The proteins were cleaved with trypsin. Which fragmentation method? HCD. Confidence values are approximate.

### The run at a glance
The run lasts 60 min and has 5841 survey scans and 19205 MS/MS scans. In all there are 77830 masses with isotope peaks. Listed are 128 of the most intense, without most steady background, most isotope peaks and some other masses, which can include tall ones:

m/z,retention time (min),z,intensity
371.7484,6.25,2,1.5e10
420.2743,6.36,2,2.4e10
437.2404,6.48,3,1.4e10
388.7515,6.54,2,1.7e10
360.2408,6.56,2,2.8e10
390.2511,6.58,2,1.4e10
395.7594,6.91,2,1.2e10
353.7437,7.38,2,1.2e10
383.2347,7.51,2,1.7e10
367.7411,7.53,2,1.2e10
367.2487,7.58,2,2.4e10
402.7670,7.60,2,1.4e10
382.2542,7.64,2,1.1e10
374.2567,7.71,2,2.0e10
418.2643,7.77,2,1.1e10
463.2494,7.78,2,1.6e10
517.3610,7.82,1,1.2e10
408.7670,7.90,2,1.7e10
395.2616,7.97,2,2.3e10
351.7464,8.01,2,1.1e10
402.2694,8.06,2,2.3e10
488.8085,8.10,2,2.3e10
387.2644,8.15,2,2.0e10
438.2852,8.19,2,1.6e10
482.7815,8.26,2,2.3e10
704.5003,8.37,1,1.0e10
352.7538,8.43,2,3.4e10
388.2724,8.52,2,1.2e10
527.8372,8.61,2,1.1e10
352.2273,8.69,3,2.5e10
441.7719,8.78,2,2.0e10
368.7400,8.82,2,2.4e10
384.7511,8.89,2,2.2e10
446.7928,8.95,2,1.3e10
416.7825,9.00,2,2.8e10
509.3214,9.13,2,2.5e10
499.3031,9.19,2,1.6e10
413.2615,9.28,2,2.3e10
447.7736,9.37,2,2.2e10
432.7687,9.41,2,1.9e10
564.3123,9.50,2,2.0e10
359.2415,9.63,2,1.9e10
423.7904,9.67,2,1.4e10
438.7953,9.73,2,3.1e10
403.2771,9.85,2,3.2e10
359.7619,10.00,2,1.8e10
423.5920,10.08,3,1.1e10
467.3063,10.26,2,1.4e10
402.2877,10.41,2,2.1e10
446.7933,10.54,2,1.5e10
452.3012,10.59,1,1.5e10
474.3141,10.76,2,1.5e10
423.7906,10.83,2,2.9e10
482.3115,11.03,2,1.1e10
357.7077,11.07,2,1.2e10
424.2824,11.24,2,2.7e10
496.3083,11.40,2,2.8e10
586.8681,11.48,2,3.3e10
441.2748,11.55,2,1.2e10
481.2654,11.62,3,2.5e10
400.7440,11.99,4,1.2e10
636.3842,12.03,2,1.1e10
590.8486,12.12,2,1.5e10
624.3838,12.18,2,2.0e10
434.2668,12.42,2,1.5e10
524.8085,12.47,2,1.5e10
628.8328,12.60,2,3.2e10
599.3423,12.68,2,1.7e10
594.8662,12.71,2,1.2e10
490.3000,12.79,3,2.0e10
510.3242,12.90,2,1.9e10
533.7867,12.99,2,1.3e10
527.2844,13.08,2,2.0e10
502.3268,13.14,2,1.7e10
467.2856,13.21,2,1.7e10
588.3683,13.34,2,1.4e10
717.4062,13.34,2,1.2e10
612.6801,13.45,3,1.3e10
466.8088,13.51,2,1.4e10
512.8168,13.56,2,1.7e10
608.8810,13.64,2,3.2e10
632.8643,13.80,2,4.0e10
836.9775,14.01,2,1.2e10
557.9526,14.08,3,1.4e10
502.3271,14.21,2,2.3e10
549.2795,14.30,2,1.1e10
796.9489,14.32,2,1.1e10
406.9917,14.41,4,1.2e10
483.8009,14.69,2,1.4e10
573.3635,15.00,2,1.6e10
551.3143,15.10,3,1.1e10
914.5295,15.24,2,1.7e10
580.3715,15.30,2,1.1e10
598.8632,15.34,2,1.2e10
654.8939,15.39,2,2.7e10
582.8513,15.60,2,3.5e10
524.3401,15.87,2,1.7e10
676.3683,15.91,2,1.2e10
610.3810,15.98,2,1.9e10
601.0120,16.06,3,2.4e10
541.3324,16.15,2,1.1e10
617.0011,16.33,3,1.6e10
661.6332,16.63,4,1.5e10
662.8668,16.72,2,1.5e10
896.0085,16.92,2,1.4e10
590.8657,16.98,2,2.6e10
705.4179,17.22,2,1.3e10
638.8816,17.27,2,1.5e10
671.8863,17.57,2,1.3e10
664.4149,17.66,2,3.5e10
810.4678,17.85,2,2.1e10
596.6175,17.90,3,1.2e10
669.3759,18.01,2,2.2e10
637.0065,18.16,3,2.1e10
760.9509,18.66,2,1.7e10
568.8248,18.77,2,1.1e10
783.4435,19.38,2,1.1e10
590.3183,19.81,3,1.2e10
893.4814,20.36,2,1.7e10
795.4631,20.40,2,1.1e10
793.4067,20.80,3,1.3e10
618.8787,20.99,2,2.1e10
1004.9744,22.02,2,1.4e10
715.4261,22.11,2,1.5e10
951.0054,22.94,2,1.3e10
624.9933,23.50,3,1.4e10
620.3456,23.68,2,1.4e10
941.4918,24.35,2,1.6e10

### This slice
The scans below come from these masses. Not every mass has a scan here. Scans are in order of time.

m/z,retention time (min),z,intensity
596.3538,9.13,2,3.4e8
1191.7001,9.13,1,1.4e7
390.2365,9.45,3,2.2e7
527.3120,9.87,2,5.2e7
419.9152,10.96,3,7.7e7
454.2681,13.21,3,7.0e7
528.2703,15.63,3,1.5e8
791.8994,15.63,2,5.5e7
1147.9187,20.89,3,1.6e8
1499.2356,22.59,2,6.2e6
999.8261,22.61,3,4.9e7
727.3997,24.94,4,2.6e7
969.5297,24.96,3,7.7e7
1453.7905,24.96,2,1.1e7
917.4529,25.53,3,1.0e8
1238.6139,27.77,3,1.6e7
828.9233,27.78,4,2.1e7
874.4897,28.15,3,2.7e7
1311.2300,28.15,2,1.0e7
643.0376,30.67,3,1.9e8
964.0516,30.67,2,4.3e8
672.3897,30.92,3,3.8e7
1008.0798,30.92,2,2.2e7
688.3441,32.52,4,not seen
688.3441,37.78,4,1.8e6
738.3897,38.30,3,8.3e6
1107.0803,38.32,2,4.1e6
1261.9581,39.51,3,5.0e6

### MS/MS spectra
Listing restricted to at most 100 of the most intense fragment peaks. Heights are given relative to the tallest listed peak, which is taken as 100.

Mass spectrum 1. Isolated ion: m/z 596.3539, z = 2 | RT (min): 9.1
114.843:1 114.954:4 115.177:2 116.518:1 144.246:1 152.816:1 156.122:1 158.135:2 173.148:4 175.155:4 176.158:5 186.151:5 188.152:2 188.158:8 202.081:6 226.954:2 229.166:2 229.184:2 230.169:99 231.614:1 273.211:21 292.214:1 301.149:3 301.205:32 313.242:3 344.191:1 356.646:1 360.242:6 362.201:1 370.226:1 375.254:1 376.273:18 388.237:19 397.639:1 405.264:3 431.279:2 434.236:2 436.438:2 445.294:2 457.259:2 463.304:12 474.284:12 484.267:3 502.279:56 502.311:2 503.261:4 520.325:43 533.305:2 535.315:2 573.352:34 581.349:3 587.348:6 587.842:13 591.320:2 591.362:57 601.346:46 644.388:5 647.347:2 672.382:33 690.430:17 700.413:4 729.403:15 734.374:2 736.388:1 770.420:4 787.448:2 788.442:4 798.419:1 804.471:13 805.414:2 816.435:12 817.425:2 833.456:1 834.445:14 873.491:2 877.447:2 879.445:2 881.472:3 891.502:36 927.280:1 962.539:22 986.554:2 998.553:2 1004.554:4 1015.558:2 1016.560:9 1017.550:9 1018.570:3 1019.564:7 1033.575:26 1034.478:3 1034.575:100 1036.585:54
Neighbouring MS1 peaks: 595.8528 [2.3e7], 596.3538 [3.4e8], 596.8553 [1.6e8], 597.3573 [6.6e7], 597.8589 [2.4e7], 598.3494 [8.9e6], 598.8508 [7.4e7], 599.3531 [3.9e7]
First choice: (+229.16)-ASNVAGSK(+229.16)
Certainty: near certain
Identified fragments: 202.081 [SN internal], 230.169 [cleaved tag], 273.211 [a1], 301.149 [SNV internal], 301.205 [b1], 360.242 [a2], 370.226 [b2-H2O], 376.273 [y1], 388.237 [b2], 445.294 [y2-H2O], 463.304 [y2], 474.284 [a3], 484.267 [b3-H2O], 502.279 [b3], 502.311 [y3-H2O], 520.325 [y3], 573.352 [y4-H2O], 587.348 [prec-H2O 2+], 587.842 [prec-NH3 2+], 591.362 [y4], 601.346 [b4], 644.388 [a5], 672.382 [b5], 690.430 [y5], 729.403 [b6], 787.448 [y6-NH3], 788.442 [a7], 798.419 [b7-H2O], 804.471 [y6], 816.435 [b7], 873.491 [y7-H2O], 891.502 [y7]

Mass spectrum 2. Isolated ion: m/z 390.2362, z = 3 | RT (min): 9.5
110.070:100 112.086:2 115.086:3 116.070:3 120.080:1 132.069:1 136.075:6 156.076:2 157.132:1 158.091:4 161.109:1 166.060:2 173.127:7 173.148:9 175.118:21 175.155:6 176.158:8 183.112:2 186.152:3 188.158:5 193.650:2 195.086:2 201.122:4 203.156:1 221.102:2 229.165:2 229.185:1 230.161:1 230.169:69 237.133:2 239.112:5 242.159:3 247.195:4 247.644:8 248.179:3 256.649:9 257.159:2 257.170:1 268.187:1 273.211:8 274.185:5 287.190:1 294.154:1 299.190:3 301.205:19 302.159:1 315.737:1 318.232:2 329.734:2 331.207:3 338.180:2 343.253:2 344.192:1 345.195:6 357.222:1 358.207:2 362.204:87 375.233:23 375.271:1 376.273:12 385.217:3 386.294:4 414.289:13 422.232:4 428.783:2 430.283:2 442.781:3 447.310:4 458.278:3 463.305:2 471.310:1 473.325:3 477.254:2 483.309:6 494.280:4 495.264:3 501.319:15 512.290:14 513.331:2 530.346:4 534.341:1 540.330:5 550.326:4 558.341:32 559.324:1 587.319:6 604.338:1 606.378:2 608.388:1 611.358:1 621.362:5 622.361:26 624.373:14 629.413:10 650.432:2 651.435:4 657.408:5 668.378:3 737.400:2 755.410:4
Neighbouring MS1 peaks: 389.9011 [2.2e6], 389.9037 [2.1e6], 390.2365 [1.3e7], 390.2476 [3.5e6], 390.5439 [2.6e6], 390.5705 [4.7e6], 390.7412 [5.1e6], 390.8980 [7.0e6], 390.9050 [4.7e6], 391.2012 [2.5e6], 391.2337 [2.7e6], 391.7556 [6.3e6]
First choice: (+229.16)-AISGVHTVR
Certainty: near certain
Identified fragments: 110.070 [Imm-H], 112.086 [Imm-R-NH3], 158.091 [y1-NH3], 173.127 [IS-CO internal], 175.118 [y1], 183.112 [IS-H2O internal], 201.122 [IS internal], 221.102 [HT-H2O internal], 230.169 [cleaved tag], 237.133 [VH internal], 239.112 [HT internal], 247.644 [y4-H2O 2+], 256.649 [y4 2+], 257.159 [y2-NH3], 273.211 [a1], 274.185 [y2], 294.154 [GVH internal], 301.205 [b1], 338.180 [VHT internal], 357.222 [y3-H2O], 358.207 [y3-NH3], 375.233 [y3], 386.294 [a2], 414.289 [b2], 473.325 [a3], 483.309 [b3-H2O], 494.280 [y4-H2O], 495.264 [y4-NH3], 501.319 [b3], 512.290 [y4], 530.346 [a4], 540.330 [b4-H2O], 558.341 [b4], 611.358 [y5], 629.413 [a5], 657.408 [b5], 668.378 [y6], 737.400 [y7-H2O], 755.410 [y7]

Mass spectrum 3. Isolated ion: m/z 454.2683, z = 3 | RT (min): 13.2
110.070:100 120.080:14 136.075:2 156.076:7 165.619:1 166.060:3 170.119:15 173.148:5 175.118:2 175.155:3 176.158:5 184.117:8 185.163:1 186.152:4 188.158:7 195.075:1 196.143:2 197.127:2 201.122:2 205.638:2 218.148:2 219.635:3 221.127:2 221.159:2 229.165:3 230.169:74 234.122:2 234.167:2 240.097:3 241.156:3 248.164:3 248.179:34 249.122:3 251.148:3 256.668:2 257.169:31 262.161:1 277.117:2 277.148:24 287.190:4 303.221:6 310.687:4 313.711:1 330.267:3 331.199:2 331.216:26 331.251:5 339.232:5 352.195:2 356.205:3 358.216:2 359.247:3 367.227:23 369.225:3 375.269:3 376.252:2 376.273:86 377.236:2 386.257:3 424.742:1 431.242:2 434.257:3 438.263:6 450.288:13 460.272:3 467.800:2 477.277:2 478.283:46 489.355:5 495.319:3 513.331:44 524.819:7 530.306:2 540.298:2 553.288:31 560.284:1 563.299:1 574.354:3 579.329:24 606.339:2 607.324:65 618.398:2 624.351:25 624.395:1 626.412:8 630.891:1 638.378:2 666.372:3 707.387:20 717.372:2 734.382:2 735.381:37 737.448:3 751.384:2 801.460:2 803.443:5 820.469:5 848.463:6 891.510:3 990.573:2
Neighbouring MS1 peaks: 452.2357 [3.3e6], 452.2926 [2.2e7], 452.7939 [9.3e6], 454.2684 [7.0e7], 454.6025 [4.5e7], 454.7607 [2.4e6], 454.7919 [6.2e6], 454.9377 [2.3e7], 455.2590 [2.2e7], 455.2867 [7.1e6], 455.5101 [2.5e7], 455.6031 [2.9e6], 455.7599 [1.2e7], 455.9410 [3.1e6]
First choice: (+229.16)-TFEQLHK(+229.16)
Certainty: near certain
Identified fragments: 110.070 [Imm-H], 120.080 [Imm-F], 230.169 [cleaved tag], 249.122 [FE-CO internal], 251.148 [LH internal], 257.169 [y2 2+], 277.117 [FE internal], 303.221 [a1], 313.711 [y3 2+], 331.216 [b1], 359.247 [y1-NH3], 369.225 [y4-NH3 2+], 376.273 [y1], 450.288 [a2], 460.272 [b2-H2O], 478.283 [b2], 495.319 [y2-H2O], 513.331 [y2], 579.329 [a3], 607.324 [b3], 626.412 [y3], 707.387 [a4], 717.372 [b4-H2O], 735.381 [b4], 737.448 [y4-NH3], 820.469 [a5], 848.463 [b5]

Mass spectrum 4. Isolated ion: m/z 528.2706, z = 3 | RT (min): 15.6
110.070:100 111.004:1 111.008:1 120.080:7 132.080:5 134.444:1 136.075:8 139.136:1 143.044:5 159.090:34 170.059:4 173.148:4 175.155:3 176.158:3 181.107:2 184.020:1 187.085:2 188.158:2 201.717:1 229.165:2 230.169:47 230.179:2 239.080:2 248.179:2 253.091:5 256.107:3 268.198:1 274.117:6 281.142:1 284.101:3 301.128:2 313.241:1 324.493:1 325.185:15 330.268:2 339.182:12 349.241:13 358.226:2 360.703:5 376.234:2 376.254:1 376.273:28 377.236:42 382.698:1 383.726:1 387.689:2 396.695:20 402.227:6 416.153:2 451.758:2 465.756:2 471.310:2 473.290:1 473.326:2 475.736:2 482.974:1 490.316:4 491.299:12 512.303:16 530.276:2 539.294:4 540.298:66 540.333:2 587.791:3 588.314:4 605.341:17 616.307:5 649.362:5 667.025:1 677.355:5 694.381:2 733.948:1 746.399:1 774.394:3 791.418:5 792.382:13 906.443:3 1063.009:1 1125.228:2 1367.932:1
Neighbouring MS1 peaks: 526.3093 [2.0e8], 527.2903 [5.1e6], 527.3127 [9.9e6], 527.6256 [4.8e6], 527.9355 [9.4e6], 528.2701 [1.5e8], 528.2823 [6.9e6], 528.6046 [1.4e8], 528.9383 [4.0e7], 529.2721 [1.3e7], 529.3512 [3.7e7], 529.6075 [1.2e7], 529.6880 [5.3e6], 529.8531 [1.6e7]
First choice: (+229.16)-FYHDWNDK(+229.16)
Certainty: near certain
Identified fragments: 110.070 [Imm-H], 120.080 [Imm-F], 136.075 [Imm-Y], 159.090 [Imm-W], 230.169 [cleaved tag], 253.091 [HD internal], 301.128 [YH internal], 339.182 [b3 2+], 349.241 [a1], 376.273 [y1], 377.236 [b1], 387.689 [b4-H2O 2+], 396.695 [b4 2+], 416.153 [YHD internal], 473.290 [y2-H2O], 491.299 [y2], 512.303 [a2], 540.298 [b2], 588.314 [y3-NH3], 605.341 [y3], 649.362 [a3], 677.355 [b3], 774.394 [y4-NH3], 791.418 [y4], 792.382 [b4], 906.443 [y5]

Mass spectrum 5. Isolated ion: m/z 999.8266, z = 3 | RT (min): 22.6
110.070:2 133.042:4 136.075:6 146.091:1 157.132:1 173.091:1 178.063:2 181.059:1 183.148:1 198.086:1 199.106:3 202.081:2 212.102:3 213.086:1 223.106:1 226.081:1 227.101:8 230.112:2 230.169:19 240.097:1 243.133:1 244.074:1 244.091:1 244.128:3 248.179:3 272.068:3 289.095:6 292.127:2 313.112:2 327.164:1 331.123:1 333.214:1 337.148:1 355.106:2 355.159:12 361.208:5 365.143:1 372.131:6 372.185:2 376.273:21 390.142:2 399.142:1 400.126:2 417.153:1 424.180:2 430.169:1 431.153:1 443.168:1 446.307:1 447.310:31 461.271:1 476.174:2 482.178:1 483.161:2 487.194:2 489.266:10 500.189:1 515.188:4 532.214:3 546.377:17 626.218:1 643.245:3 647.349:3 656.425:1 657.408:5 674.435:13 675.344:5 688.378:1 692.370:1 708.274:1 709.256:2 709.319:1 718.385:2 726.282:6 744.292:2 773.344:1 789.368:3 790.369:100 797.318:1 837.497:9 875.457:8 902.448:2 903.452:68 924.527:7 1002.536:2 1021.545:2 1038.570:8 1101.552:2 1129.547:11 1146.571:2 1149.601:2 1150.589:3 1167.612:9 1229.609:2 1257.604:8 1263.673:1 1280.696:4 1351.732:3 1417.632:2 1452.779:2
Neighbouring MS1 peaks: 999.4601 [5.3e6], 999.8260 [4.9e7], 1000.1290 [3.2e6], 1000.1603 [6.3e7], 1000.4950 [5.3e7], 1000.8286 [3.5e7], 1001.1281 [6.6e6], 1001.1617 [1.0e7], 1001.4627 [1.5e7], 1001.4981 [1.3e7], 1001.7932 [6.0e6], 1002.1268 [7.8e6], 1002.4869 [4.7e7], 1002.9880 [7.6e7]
First choice: (+229.16)-MQWDIPEQC(+57.02)QTAIENSYQVAK(+229.16)
Certainty: near certain
Identified fragments: 133.042 [Imm-C(cam)], 136.075 [Imm-Y], 173.091 [TA internal], 199.106 [PE-CO internal], 202.081 [NS internal], 212.102 [QT-H2O internal], 226.081 [EN-H2O internal], 227.101 [PE internal], 230.112 [QT internal], 230.169 [cleaved tag], 243.133 [IE internal], 244.091 [EN internal], 289.095 [QC(+57.02) internal], 292.127 [YQ internal], 313.112 [ENS-H2O internal], 331.123 [ENS internal], 333.214 [a1], 337.148 [PEQ-H2O internal], 355.159 [PEQ internal], 361.208 [b1], 365.143 [NSY internal], 372.131 [C(+57.02)QT-H2O internal], 376.273 [y1], 390.142 [C(+57.02)QT internal], 417.153 [QC(+57.02)Q internal], 430.169 [QWD internal], 447.310 [y2], 461.271 [a2], 489.266 [b2], 515.188 [PEQC(+57.02) internal], 546.377 [y3], 643.245 [PEQC(+57.02)Q internal], 647.349 [a3], 656.425 [y4-H2O], 657.408 [y4-NH3], 674.435 [y4], 675.344 [b3], 718.385 [y11-NH3 2+], 744.292 [PEQC(+57.02)QT internal], 773.344 [b4-NH3], 790.369 [b4], 837.497 [y5], 875.457 [a5], 903.452 [b5], 924.527 [y6], 1021.545 [y7-NH3], 1038.570 [y7], 1101.552 [a7], 1129.547 [b7], 1149.601 [y8-H2O], 1150.589 [y8-NH3], 1167.612 [y8], 1229.609 [a8], 1257.604 [b8], 1263.673 [y9-NH3], 1280.696 [y9], 1351.732 [y10], 1417.632 [b9], 1452.779 [y11]

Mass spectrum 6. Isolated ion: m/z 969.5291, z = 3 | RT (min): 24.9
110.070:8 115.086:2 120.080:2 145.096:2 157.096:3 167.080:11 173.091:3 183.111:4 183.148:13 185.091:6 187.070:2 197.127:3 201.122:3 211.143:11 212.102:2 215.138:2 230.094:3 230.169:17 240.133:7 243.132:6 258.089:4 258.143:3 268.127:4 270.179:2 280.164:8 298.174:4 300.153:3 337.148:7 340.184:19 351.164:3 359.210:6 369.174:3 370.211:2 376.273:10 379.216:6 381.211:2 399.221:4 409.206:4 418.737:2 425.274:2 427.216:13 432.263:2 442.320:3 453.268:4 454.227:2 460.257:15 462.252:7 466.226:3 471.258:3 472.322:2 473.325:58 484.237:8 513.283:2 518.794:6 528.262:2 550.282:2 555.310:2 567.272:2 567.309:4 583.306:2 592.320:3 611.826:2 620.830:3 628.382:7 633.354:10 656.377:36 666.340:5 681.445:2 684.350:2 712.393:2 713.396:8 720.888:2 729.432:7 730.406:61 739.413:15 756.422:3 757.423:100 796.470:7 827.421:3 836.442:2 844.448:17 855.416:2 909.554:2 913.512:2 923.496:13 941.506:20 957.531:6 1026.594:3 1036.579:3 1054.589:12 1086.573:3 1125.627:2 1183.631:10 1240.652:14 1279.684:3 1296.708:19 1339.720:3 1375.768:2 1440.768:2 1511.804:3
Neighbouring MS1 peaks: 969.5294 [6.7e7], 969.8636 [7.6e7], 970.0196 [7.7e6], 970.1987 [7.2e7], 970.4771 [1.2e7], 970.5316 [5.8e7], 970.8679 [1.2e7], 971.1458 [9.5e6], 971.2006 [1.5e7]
First choice: (+229.16)-ETPVTPSLEGVTAVPLEINPC(+57.02)PK(+229.16)
Certainty: near certain
Identified fragments: 145.096 [TA-CO internal], 157.096 [GV internal], 167.080 [PS-H2O internal], 173.091 [TA internal], 183.111 [VT-H2O internal], 183.148 [PL-CO internal], 185.091 [PS internal], 187.070 [EG internal], 197.127 [PV internal], 201.122 [VT internal], 211.143 [PL internal], 212.102 [NP internal], 215.138 [LE-CO internal], 230.094 [PC(+57.02)-CO internal], 230.169 [cleaved tag], 240.133 [GVT-H2O internal], 243.132 [LE internal], 258.089 [PC(+57.02) internal], 258.143 [GVT internal], 280.164 [TPV-H2O internal], 298.174 [TPV internal], 300.153 [LEG internal], 340.184 [PLE internal], 359.210 [b1], 376.273 [y1], 399.221 [TPVT internal], 427.216 [PSLE internal], 432.263 [a2], 453.268 [PLEI internal], 454.227 [EINP internal], 460.257 [b2], 473.325 [y2], 484.237 [PSLEG internal], 567.309 [PLEIN internal], 583.306 [PSLEGV internal], 628.382 [a4], 633.354 [y3], 656.377 [b4], 712.393 [y4-H2O], 729.432 [a5], 730.406 [y4], 739.413 [b5-H2O], 757.423 [b5], 827.421 [y5-NH3], 844.448 [y5], 913.512 [a7], 923.496 [b7-H2O], 941.506 [b7], 957.531 [y6], 1026.594 [a8], 1036.579 [b8-H2O], 1054.589 [b8], 1086.573 [y7], 1183.631 [b9], 1240.652 [b10], 1279.684 [y9-NH3], 1296.708 [y9], 1339.720 [b11], 1440.768 [b12], 1511.804 [b13]

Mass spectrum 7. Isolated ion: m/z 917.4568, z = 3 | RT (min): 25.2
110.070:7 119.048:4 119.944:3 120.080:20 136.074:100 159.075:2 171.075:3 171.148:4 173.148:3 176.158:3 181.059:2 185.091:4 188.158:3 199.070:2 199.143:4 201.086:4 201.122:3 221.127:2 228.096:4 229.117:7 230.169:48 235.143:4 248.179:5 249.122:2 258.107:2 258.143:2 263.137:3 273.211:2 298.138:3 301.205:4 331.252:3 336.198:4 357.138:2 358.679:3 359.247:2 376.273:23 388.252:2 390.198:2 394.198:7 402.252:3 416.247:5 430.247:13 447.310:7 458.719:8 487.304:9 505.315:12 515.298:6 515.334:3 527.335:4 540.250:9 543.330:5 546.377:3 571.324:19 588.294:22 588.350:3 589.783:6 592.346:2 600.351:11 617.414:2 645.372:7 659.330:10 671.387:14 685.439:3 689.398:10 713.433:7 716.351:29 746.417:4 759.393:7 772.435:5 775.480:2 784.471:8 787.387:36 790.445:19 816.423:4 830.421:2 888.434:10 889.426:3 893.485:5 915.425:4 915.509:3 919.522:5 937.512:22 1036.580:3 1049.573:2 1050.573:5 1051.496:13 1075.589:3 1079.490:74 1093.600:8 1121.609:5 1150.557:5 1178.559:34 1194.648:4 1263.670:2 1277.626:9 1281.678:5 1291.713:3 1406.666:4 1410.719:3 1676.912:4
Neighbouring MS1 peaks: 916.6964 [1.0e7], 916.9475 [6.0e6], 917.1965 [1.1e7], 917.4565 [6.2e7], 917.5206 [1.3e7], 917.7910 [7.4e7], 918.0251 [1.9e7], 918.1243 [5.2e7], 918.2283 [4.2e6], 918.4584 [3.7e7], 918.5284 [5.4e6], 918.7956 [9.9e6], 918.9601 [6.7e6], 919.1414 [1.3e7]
First choice: (+229.16)-ENDQATYFSSVFLQTPEGMK(+229.16)
Certainty: very likely
Identified fragments: 120.080 [Imm-F], 136.074 [Imm-Y], 359.247 [y1-NH3], 376.273 [y1], 588.294 [b3], 716.351 [b4], 759.393 [a5], 772.435 [y5-H2O], 787.387 [b5], 790.445 [y5], 888.434 [b6], 1051.496 [b7]

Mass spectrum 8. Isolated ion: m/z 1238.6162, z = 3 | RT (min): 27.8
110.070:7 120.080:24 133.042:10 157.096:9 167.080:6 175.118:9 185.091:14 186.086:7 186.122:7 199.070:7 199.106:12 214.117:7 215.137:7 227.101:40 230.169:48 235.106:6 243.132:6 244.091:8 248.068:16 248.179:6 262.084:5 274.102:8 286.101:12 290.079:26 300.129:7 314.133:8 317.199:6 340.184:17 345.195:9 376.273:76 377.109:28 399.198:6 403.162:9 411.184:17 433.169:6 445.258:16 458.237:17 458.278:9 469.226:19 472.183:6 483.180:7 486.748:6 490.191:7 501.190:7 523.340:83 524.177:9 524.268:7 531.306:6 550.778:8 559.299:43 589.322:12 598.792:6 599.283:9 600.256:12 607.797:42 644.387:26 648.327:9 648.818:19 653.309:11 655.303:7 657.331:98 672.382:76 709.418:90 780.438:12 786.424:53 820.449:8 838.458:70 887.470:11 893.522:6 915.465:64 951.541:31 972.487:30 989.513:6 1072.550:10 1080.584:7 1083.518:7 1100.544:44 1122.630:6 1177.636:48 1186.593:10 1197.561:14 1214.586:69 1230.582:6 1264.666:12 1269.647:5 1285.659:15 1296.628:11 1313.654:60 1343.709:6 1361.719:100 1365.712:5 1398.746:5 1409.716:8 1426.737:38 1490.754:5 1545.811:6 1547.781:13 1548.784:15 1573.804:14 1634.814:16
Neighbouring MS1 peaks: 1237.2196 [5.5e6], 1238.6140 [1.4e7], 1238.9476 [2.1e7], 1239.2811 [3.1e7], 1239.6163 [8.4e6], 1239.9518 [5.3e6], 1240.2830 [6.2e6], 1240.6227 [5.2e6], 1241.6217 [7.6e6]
First choice: (+229.16)-SQNINEGQNVLFTC(+57.02)EISGEPSPEIEWFK(+229.16) with an M+3 precursor
Certainty: near certain
Identified fragments: 120.080 [Imm-F], 133.042 [Imm-C(cam)], 157.096 [PS-CO internal], 167.080 [PS-H2O internal], 185.091 [PS internal], 186.086 [GQ internal], 186.122 [NV-CO internal], 199.106 [EP-CO internal], 214.117 [NV internal], 215.137 [EI-CO internal], 227.101 [EP internal], 230.169 [cleaved tag], 243.132 [EI internal], 244.091 [NE internal], 262.084 [TC(+57.02) internal], 274.102 [SGE internal], 290.079 [C(+57.02)E internal], 300.129 [GQN internal], 314.133 [EPS internal], 317.199 [b1], 340.184 [PEI internal], 376.273 [y1], 399.198 [GQNV internal], 403.162 [C(+57.02)EI internal], 411.184 [EPSP internal], 445.258 [b2], 469.226 [PEIE internal], 490.191 [C(+57.02)EIS internal], 523.340 [y2], 524.268 [PSPEI internal], 531.306 [a3], 559.299 [b3], 589.322 [y7 2+], 644.387 [a4], 653.309 [PSPEIE internal], 655.303 [PEIEW internal], 672.382 [b4], 709.418 [y3], 786.424 [b5], 820.449 [y4-H2O], 838.458 [y4], 887.470 [a6], 915.465 [b6], 951.541 [y5], 972.487 [b7], 1072.550 [a8], 1080.584 [y6], 1083.518 [b8-NH3], 1100.544 [b8], 1177.636 [y7], 1186.593 [a9], 1197.561 [b9-NH3], 1214.586 [b9], 1264.666 [y8], 1285.659 [a10], 1296.628 [b10-NH3], 1313.654 [b10], 1343.709 [y9-H2O], 1361.719 [y9], 1398.746 [a11], 1409.716 [b11-NH3], 1426.737 [b11], 1490.754 [y10], 1545.811 [a12], 1547.781 [y11], 1548.784 [y11 isotope], 1573.804 [b12], 1634.814 [y12]

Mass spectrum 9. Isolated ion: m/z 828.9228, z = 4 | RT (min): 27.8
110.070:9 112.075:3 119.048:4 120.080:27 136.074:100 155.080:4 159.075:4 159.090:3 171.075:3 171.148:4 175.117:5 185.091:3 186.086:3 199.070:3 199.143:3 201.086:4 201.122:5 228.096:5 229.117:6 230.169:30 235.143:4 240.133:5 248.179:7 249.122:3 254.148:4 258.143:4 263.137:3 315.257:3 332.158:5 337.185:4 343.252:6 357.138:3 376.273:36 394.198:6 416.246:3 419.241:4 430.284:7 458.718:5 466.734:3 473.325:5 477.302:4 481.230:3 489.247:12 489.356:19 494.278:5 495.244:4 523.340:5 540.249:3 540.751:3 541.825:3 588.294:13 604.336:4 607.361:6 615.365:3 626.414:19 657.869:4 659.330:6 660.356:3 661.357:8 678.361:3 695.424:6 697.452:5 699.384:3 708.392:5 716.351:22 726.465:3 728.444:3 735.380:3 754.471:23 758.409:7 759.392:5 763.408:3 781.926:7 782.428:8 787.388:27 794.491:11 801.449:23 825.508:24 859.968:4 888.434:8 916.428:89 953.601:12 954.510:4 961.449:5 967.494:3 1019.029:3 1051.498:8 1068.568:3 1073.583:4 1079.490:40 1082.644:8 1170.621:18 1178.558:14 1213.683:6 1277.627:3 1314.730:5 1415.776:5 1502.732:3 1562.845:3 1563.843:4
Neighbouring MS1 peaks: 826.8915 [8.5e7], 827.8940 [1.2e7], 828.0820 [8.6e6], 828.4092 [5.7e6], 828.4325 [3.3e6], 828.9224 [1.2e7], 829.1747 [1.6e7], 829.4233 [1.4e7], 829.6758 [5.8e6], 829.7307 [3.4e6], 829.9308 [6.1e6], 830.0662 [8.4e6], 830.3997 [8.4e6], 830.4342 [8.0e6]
First choice: (+229.16)-WGDAGAEYVVESTGVFTTMEK(+229.16)AGAHLQ
Certainty: very likely
Identified fragments: 110.070 [Imm-H], 120.080 [Imm-F], 136.074 [Imm-Y], 159.075 [TG internal], 159.090 [Imm-W], 171.148 [VV-CO internal], 199.143 [VV internal], 201.086 [AE internal], 201.122 [VE-CO internal], 229.117 [VE internal], 230.169 [cleaved tag], 240.133 [TGV-H2O internal], 249.122 [FT internal], 258.143 [TGV internal], 263.137 [y5 2+], 416.246 [b1], 588.294 [b3], 615.365 [EK(+229.16)AG internal], 659.330 [b4], 716.351 [b5], 759.392 [a6], 787.388 [b6], 888.434 [a7], 916.428 [b7], 1051.498 [a8], 1079.490 [b8], 1178.558 [b9], 1277.627 [b10]

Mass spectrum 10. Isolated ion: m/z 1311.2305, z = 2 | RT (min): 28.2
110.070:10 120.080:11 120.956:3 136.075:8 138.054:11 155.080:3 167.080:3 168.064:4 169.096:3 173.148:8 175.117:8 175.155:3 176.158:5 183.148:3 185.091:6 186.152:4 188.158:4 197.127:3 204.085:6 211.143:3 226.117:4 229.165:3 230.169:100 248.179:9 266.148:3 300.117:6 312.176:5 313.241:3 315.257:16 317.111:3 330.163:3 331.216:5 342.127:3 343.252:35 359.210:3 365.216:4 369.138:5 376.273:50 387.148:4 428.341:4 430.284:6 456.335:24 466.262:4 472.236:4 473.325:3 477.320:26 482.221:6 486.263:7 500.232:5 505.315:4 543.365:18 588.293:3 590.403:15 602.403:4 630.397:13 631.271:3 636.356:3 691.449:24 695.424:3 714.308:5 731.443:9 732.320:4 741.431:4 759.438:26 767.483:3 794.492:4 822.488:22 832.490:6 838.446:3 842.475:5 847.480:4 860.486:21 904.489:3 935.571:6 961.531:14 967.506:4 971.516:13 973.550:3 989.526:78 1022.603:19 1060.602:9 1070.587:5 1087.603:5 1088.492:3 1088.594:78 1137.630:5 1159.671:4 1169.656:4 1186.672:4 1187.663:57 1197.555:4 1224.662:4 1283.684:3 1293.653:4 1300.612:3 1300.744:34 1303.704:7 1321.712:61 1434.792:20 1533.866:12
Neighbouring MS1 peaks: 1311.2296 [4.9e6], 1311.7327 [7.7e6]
First choice: (+229.16)-LLSSETEVVLPSDSIMTLTK(+229.16)
Certainty: near certain
Identified fragments: 167.080 [PS-H2O internal], 183.148 [LP-CO internal], 185.091 [PS internal], 211.143 [LP internal], 230.169 [cleaved tag], 300.117 [PSD internal], 315.257 [a1], 330.163 [TEV internal], 343.252 [b1], 376.273 [y1], 387.148 [PSDS internal], 428.341 [a2], 456.335 [b2], 477.320 [y2], 500.232 [PSDSI internal], 543.365 [b3], 590.403 [y3], 602.403 [a4], 630.397 [b4], 631.271 [PSDSIM internal], 691.449 [y4], 731.443 [a5], 741.431 [b5-H2O], 759.438 [b5], 822.488 [y5], 832.490 [a6], 842.475 [b6-H2O], 860.486 [b6], 935.571 [y6], 961.531 [a7], 971.516 [b7-H2O], 989.526 [b7], 1022.603 [y7], 1060.602 [a8], 1070.587 [b8-H2O], 1088.594 [b8], 1137.630 [y8], 1159.671 [a9], 1169.656 [b9-H2O], 1187.663 [b9], 1224.662 [y9], 1300.744 [b10], 1303.704 [y10-H2O], 1321.712 [y10], 1434.792 [y11], 1533.866 [y12]

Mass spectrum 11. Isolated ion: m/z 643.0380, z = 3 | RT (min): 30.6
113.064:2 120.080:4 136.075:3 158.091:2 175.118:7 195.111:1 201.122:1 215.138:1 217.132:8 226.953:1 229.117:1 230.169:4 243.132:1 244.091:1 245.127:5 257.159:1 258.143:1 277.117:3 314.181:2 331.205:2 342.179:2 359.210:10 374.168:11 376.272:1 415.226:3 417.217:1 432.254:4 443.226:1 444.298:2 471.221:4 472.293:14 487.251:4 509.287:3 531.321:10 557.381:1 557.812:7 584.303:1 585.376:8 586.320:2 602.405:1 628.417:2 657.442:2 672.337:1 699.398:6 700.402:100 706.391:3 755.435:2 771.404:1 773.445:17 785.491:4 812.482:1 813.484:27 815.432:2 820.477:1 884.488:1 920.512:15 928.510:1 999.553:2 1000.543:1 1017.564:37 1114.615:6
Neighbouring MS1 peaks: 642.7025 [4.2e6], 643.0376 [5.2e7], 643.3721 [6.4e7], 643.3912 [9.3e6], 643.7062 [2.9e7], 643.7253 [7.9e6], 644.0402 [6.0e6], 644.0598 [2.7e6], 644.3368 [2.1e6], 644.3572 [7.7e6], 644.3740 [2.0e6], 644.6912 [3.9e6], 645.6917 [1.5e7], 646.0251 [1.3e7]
First choice: (+229.16)-ELIDLPPFEIVTGVR
Certainty: near certain
Identified fragments: 120.080 [Imm-F], 158.091 [y1-NH3], 175.118 [y1], 195.111 [PP internal], 201.122 [VT internal], 215.138 [EI-CO internal], 217.132 [PF-CO internal], 229.117 [ID internal], 230.169 [cleaved tag], 243.132 [EI internal], 245.127 [PF internal], 257.159 [y2-NH3], 258.143 [VTG internal], 277.117 [FE internal], 314.181 [y3-NH3], 331.205 [y3], 342.179 [PPF internal], 359.210 [b1], 374.168 [PFE internal], 415.226 [y4-NH3], 432.254 [y4], 444.298 [a2], 471.221 [PPFE internal], 472.293 [b2], 487.251 [PFEI internal], 509.287 [y9 2+], 531.321 [y5], 557.381 [a3], 557.812 [y10 2+], 584.303 [PPFEI internal], 585.376 [b3], 586.320 [PFEIV internal], 700.402 [b4], 755.435 [y7-H2O], 773.445 [y7], 785.491 [a5], 813.484 [b5], 920.512 [y8], 999.553 [y9-H2O], 1000.543 [y9-NH3], 1017.564 [y9], 1114.615 [y10]

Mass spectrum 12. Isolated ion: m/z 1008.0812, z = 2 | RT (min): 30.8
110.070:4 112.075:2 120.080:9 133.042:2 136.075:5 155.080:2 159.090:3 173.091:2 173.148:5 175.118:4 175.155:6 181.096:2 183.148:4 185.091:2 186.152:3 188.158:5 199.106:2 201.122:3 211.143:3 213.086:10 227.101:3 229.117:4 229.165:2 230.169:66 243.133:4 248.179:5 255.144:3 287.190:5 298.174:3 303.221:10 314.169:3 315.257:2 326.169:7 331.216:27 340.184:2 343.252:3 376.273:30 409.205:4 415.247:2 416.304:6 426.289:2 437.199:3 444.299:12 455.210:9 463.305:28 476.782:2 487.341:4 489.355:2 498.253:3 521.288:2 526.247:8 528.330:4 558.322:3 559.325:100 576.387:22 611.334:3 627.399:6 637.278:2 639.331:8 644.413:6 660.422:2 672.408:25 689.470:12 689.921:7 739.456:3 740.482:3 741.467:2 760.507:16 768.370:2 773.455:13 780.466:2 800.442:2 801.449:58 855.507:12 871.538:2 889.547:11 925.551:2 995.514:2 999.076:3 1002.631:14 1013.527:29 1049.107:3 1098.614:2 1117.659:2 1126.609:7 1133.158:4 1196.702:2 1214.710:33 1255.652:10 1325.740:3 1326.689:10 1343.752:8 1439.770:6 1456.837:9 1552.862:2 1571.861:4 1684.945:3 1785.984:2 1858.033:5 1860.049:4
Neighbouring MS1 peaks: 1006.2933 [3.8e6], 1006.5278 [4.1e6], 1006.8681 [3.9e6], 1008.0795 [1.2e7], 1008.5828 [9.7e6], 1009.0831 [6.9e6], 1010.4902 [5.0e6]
First choice: (+229.16)-TIDIEPDIEALLSK(+229.16)
Certainty: near certain
Identified fragments: 185.091 [PD-CO internal], 199.106 [EP-CO internal], 201.122 [LS internal], 213.086 [PD internal], 227.101 [EP internal], 229.117 [ID internal], 230.169 [cleaved tag], 243.133 [IE internal], 303.221 [a1], 314.169 [IEA internal], 326.169 [PDI internal], 331.216 [b1], 340.184 [IEP internal], 376.273 [y1], 416.304 [a2], 426.289 [b2-H2O], 444.299 [b2], 455.210 [DIEP internal], 463.305 [y2], 526.247 [PDIEA internal], 559.325 [b3], 576.387 [y3], 639.331 [PDIEAL internal], 644.413 [a4], 672.408 [b4], 689.470 [y4], 760.507 [y5], 773.455 [a5], 801.449 [b5], 871.538 [y6-H2O], 889.547 [y6], 995.514 [b7-H2O], 999.076 [prec-H2O 2+], 1002.631 [y7], 1013.527 [b7], 1098.614 [a8], 1117.659 [y8], 1126.609 [b8], 1196.702 [y9-H2O], 1214.710 [y9], 1255.652 [b9], 1325.740 [y10-H2O], 1326.689 [b10], 1343.752 [y10], 1439.770 [b11], 1456.837 [y11], 1552.862 [b12], 1571.861 [y12], 1684.945 [y13]

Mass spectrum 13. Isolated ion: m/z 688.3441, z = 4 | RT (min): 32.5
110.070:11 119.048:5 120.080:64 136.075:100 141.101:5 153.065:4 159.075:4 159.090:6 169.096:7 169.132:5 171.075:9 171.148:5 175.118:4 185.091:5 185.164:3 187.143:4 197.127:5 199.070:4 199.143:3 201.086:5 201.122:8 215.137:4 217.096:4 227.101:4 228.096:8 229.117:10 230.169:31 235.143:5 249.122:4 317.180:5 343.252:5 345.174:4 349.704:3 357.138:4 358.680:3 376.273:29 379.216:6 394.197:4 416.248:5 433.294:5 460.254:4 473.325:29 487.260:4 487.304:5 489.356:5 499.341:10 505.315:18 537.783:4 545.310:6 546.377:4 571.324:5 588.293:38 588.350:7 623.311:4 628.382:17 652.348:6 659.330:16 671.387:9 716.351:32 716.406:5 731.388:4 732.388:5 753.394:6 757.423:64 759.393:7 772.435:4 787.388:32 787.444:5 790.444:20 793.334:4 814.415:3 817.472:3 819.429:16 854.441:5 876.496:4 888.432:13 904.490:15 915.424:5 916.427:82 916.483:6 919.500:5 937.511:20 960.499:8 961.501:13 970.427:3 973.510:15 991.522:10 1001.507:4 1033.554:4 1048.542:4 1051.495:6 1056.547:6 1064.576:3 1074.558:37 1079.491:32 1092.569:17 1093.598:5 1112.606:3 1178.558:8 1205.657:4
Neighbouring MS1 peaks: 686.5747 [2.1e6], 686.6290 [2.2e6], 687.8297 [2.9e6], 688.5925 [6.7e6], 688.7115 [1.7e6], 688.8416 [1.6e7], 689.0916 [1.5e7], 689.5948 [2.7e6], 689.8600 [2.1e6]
The same neutral mass as scan 7, at another charge, but 7 min later. Shared peaks include scan 7's b3, b4, b5, b6, b7, y1 and y5.
First choice: (+229.16)-ENDQATYFSSVFLQTPEGMK(+229.16)
Certainty: very likely
Identified fragments: 120.080 [Imm-F], 136.075 [Imm-Y], 376.273 [y1], 588.293 [b3], 716.351 [b4], 759.393 [a5], 772.435 [y5-H2O], 787.388 [b5], 790.444 [y5], 888.432 [b6], 973.510 [y15-H2O 2+], 1051.495 [b7]

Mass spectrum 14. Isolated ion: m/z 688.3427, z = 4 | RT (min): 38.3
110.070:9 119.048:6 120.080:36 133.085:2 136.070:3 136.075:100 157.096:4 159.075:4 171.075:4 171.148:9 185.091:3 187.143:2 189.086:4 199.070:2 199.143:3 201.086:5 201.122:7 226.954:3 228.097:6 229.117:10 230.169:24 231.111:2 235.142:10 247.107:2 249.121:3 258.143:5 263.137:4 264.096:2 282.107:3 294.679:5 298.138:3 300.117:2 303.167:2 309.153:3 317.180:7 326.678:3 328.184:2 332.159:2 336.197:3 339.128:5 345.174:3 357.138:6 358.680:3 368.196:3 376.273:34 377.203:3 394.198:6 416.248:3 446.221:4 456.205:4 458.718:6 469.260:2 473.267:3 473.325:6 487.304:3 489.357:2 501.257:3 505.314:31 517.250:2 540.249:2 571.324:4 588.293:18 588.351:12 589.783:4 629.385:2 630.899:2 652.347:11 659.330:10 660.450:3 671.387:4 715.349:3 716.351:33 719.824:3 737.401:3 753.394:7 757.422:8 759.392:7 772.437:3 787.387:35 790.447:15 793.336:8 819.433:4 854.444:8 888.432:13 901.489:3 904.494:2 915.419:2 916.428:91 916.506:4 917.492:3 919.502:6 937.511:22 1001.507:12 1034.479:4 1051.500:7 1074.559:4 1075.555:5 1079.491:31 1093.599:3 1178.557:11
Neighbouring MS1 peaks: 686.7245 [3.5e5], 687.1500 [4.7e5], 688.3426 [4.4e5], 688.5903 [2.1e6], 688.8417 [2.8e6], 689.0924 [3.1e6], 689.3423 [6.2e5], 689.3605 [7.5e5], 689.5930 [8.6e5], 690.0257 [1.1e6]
The same precursor as scan 13, but 6 min later. Recurring here: scan 13's b3, b4, b5, b6, b7, y1 and y5.
First choice: (+229.16)-ENDQATYFSSVFLQTPEGMK(+229.16)
Certainty: very likely
Identified fragments: 120.080 [Imm-F], 136.075 [Imm-Y], 376.273 [y1], 473.267 [b2], 588.293 [b3], 716.351 [b4], 759.392 [a5], 772.437 [y5-H2O], 787.387 [b5], 790.447 [y5], 888.432 [b6], 1034.479 [b7-NH3], 1051.500 [b7]

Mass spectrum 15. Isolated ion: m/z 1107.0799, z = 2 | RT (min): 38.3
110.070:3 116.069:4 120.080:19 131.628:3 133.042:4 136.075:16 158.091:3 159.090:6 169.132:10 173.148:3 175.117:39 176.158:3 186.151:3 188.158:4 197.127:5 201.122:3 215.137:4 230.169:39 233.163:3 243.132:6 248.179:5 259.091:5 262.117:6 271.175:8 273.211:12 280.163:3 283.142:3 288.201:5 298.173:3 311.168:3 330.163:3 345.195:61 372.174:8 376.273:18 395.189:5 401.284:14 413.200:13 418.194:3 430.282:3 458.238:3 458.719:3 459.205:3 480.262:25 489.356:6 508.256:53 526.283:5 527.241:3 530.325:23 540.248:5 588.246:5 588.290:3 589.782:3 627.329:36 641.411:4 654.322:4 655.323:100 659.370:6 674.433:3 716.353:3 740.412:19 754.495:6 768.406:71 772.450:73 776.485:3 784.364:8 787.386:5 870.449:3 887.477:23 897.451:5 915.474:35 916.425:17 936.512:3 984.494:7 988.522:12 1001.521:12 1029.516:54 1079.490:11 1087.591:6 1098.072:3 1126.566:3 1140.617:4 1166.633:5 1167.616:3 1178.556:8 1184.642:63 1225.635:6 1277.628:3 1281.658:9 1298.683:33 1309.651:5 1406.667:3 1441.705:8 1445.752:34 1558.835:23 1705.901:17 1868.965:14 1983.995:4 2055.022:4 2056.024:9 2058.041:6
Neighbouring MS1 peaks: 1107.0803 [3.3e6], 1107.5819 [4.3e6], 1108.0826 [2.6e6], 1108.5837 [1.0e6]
First choice: (+229.16)-DYFLFNPVTDIEEIIR
Certainty: near certain
Identified fragments: 120.080 [Imm-F], 136.075 [Imm-Y], 158.091 [y1-NH3], 169.132 [PV-CO internal], 175.117 [y1], 197.127 [PV internal], 201.122 [VT internal], 215.137 [IE-CO internal], 230.169 [cleaved tag], 243.132 [IE internal], 259.091 [EE internal], 262.117 [FN internal], 271.175 [y2-NH3], 280.163 [PVT-H2O internal], 288.201 [y2], 298.173 [PVT internal], 311.168 [NPV internal], 330.163 [TDI internal], 345.195 [b1], 372.174 [IEE internal], 401.284 [y3], 413.200 [PVTD internal], 458.238 [FNPV internal], 459.205 [TDIE internal], 480.262 [a2], 508.256 [b2], 526.283 [PVTDI internal], 530.325 [y4], 627.329 [a3], 655.323 [b3], 659.370 [y5], 740.412 [a4], 768.406 [b4], 772.450 [y6], 870.449 [y7-NH3], 887.477 [y7], 915.474 [b5], 988.522 [y8], 1001.521 [a6], 1029.516 [b6], 1087.591 [y9], 1098.072 [prec-H2O 2+], 1126.566 [b7], 1166.633 [y10-H2O], 1167.616 [y10-NH3], 1184.642 [y10], 1225.635 [b8], 1281.658 [y11-NH3], 1298.683 [y11], 1309.651 [b9-NH3], 1441.705 [b10], 1445.752 [y12], 1558.835 [y13], 1705.901 [y14], 1868.965 [y15]

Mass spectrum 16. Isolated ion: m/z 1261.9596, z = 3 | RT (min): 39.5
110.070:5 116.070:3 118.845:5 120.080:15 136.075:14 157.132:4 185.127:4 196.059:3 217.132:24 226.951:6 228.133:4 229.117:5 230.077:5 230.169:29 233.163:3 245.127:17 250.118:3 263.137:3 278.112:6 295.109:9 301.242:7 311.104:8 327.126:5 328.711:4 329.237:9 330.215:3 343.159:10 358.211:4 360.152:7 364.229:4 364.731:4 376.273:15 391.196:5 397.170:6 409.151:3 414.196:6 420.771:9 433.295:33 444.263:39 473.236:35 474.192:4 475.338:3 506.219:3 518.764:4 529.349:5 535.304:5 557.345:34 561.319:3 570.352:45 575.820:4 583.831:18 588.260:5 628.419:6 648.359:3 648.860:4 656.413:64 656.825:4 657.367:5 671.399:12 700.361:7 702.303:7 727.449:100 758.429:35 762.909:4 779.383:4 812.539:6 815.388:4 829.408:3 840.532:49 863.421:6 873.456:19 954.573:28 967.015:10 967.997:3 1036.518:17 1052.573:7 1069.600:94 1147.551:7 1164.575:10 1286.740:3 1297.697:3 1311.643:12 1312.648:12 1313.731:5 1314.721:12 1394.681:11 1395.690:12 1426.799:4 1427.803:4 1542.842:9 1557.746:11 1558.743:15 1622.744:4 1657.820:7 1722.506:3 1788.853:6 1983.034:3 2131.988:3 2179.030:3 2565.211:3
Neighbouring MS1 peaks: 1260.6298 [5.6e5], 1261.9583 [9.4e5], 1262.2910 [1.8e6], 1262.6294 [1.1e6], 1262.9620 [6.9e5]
First choice: (+229.16)-VDIVAINDPFIDLNYM(+15.99)VYMFQYDSTHGK(+229.16) with an M+1 precursor
Certainty: toss-up
Runners-up: (+229.16)-VDIVAINDPFINVNYM(+15.99)VYM(+15.99)FQYDSTHGK(+229.16) [long shot]
Identified fragments (first sequence): 110.070 [Imm-H], 120.080 [Imm-F], 136.075 [Imm-Y], 157.132 [AI-CO internal], 185.127 [AI internal], 217.132 [PF-CO internal], 228.133 [IN internal], 229.117 [DI internal], 230.077 [ND internal], 230.169 [cleaved tag], 245.127 [PF internal], 250.118 [NY-CO internal], 263.137 [VY internal], 278.112 [NY internal], 295.109 [YM internal], 301.242 [a1], 311.104 [YM(+15.99) internal], 327.126 [NDP internal], 329.237 [b1], 343.159 [IND internal], 358.211 [PFI internal], 360.152 [DPF internal], 376.273 [y1], 391.196 [LNY internal], 414.196 [AIND internal], 433.295 [y2], 444.263 [b2], 473.236 [DPFI internal], 474.192 [NDPF internal], 506.219 [DLNY internal], 518.764 [y7 2+], 529.349 [a3], 557.345 [b3], 570.352 [y3], 628.419 [a4], 656.413 [b4], 671.399 [y4], 700.361 [PFIDLN internal], 727.449 [b5], 758.429 [y5], 812.539 [a6], 840.532 [b6], 873.456 [y6], 954.573 [b7], 1036.518 [y7], 1052.573 [b8-NH3], 1069.600 [b8], 1147.551 [y8-NH3], 1164.575 [y8], 1311.643 [y9], 1312.648 [y9 isotope], 1313.731 [b10], 1426.799 [b11], 1427.803 [b11 isotope]

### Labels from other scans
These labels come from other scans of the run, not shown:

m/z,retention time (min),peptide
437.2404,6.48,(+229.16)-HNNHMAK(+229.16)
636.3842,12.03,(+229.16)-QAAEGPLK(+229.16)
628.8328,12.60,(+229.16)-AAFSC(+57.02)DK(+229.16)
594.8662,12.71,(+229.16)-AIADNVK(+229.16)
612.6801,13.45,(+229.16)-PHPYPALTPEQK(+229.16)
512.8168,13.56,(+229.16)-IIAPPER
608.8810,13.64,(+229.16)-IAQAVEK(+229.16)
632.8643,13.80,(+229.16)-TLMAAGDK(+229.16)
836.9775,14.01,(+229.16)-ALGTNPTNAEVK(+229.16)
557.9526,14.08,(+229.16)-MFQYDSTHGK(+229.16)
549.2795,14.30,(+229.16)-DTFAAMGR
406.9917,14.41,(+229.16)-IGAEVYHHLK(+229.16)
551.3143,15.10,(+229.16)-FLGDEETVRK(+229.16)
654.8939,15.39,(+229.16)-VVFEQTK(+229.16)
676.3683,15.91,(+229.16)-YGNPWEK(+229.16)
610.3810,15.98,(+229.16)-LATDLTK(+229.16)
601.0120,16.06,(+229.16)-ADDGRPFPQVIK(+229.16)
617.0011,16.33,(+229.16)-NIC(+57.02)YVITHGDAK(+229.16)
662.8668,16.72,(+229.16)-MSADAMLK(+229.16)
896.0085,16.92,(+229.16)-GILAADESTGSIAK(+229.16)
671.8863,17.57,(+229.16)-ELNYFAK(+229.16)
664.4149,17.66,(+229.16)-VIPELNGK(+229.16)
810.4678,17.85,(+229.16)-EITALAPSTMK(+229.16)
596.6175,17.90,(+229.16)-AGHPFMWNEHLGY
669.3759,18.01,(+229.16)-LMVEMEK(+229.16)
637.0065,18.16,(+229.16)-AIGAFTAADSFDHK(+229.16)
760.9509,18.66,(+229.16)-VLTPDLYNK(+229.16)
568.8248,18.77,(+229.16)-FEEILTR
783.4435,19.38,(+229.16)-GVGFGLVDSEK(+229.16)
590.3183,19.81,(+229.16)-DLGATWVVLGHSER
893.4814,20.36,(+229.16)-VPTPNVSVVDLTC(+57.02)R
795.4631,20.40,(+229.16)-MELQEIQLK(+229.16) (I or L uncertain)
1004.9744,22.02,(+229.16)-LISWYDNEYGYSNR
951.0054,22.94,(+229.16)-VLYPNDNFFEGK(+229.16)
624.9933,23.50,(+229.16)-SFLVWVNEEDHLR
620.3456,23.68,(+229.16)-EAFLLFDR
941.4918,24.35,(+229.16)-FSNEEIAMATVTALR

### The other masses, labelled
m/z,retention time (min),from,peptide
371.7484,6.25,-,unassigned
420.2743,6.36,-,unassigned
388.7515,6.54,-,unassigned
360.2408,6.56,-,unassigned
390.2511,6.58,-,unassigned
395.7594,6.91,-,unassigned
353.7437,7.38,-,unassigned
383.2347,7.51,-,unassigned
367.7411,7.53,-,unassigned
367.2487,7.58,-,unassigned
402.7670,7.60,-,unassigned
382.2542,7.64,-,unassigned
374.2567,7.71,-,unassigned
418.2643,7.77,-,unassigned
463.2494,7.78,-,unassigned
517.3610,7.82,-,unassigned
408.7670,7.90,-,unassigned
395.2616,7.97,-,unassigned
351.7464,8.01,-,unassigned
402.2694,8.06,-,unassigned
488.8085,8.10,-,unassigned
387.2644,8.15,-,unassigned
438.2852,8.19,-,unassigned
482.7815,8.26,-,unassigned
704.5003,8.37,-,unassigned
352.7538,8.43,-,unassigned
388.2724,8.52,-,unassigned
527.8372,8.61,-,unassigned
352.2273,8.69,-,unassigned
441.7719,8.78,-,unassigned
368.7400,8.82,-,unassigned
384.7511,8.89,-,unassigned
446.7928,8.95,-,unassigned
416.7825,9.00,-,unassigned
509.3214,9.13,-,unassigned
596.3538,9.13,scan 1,(+229.16)-ASNVAGSK(+229.16)
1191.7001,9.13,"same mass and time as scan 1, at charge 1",(+229.16)-ASNVAGSK(+229.16)
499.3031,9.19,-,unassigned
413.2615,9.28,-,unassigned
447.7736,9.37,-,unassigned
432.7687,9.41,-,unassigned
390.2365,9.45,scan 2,(+229.16)-AISGVHTVR
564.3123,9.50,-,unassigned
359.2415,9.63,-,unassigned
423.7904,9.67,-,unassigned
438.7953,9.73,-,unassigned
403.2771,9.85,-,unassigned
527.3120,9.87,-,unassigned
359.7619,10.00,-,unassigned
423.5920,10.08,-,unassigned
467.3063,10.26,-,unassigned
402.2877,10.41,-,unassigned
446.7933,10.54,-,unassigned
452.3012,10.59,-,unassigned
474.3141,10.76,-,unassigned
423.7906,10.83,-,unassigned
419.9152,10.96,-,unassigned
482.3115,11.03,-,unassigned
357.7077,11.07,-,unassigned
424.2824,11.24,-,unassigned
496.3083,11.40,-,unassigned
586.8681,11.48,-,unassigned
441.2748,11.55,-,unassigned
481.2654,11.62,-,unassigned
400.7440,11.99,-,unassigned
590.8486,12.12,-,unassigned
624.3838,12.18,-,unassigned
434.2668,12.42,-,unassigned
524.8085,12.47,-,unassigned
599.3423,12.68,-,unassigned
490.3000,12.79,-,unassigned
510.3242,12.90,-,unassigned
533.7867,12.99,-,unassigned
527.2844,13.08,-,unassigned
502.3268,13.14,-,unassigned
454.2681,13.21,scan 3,(+229.16)-TFEQLHK(+229.16)
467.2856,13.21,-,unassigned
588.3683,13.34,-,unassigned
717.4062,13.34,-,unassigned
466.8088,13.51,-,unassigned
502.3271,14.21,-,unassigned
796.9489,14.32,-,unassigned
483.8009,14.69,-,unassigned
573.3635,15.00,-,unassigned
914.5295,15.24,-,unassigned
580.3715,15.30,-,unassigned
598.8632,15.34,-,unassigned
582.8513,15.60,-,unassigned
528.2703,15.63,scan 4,(+229.16)-FYHDWNDK(+229.16)
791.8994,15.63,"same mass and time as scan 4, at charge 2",(+229.16)-FYHDWNDK(+229.16)
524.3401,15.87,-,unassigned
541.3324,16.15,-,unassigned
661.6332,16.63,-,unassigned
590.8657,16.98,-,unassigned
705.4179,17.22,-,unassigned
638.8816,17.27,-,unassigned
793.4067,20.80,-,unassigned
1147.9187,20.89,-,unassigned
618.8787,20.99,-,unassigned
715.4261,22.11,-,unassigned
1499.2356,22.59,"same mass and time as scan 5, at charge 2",(+229.16)-MQWDIPEQC(+57.02)QTAIENSYQVAK(+229.16)
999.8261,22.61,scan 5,(+229.16)-MQWDIPEQC(+57.02)QTAIENSYQVAK(+229.16)
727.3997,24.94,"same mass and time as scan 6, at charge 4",(+229.16)-ETPVTPSLEGVTAVPLEINPC(+57.02)PK(+229.16)
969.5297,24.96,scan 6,(+229.16)-ETPVTPSLEGVTAVPLEINPC(+57.02)PK(+229.16)
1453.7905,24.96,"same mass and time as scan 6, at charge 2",(+229.16)-ETPVTPSLEGVTAVPLEINPC(+57.02)PK(+229.16)
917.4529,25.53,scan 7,(+229.16)-ENDQATYFSSVFLQTPEGMK(+229.16)
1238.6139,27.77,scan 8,(+229.16)-SQNINEGQNVLFTC(+57.02)EISGEPSPEIEWFK(+229.16) with an M+3 precursor
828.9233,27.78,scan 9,(+229.16)-WGDAGAEYVVESTGVFTTMEK(+229.16)AGAHLQ
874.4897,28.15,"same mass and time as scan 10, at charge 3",(+229.16)-LLSSETEVVLPSDSIMTLTK(+229.16)
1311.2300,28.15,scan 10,(+229.16)-LLSSETEVVLPSDSIMTLTK(+229.16)
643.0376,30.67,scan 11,(+229.16)-ELIDLPPFEIVTGVR
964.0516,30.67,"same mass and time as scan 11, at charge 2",(+229.16)-ELIDLPPFEIVTGVR
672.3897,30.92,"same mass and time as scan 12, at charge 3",(+229.16)-TIDIEPDIEALLSK(+229.16)
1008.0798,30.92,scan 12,(+229.16)-TIDIEPDIEALLSK(+229.16)
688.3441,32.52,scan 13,(+229.16)-ENDQATYFSSVFLQTPEGMK(+229.16)
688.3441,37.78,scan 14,(+229.16)-ENDQATYFSSVFLQTPEGMK(+229.16)
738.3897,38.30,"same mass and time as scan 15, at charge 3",(+229.16)-DYFLFNPVTDIEEIIR
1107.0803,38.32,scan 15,(+229.16)-DYFLFNPVTDIEEIIR
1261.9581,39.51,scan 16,(+229.16)-VDIVAINDPFIDLNYM(+15.99)VYMFQYDSTHGK(+229.16) with an M+1 precursor (uncertain)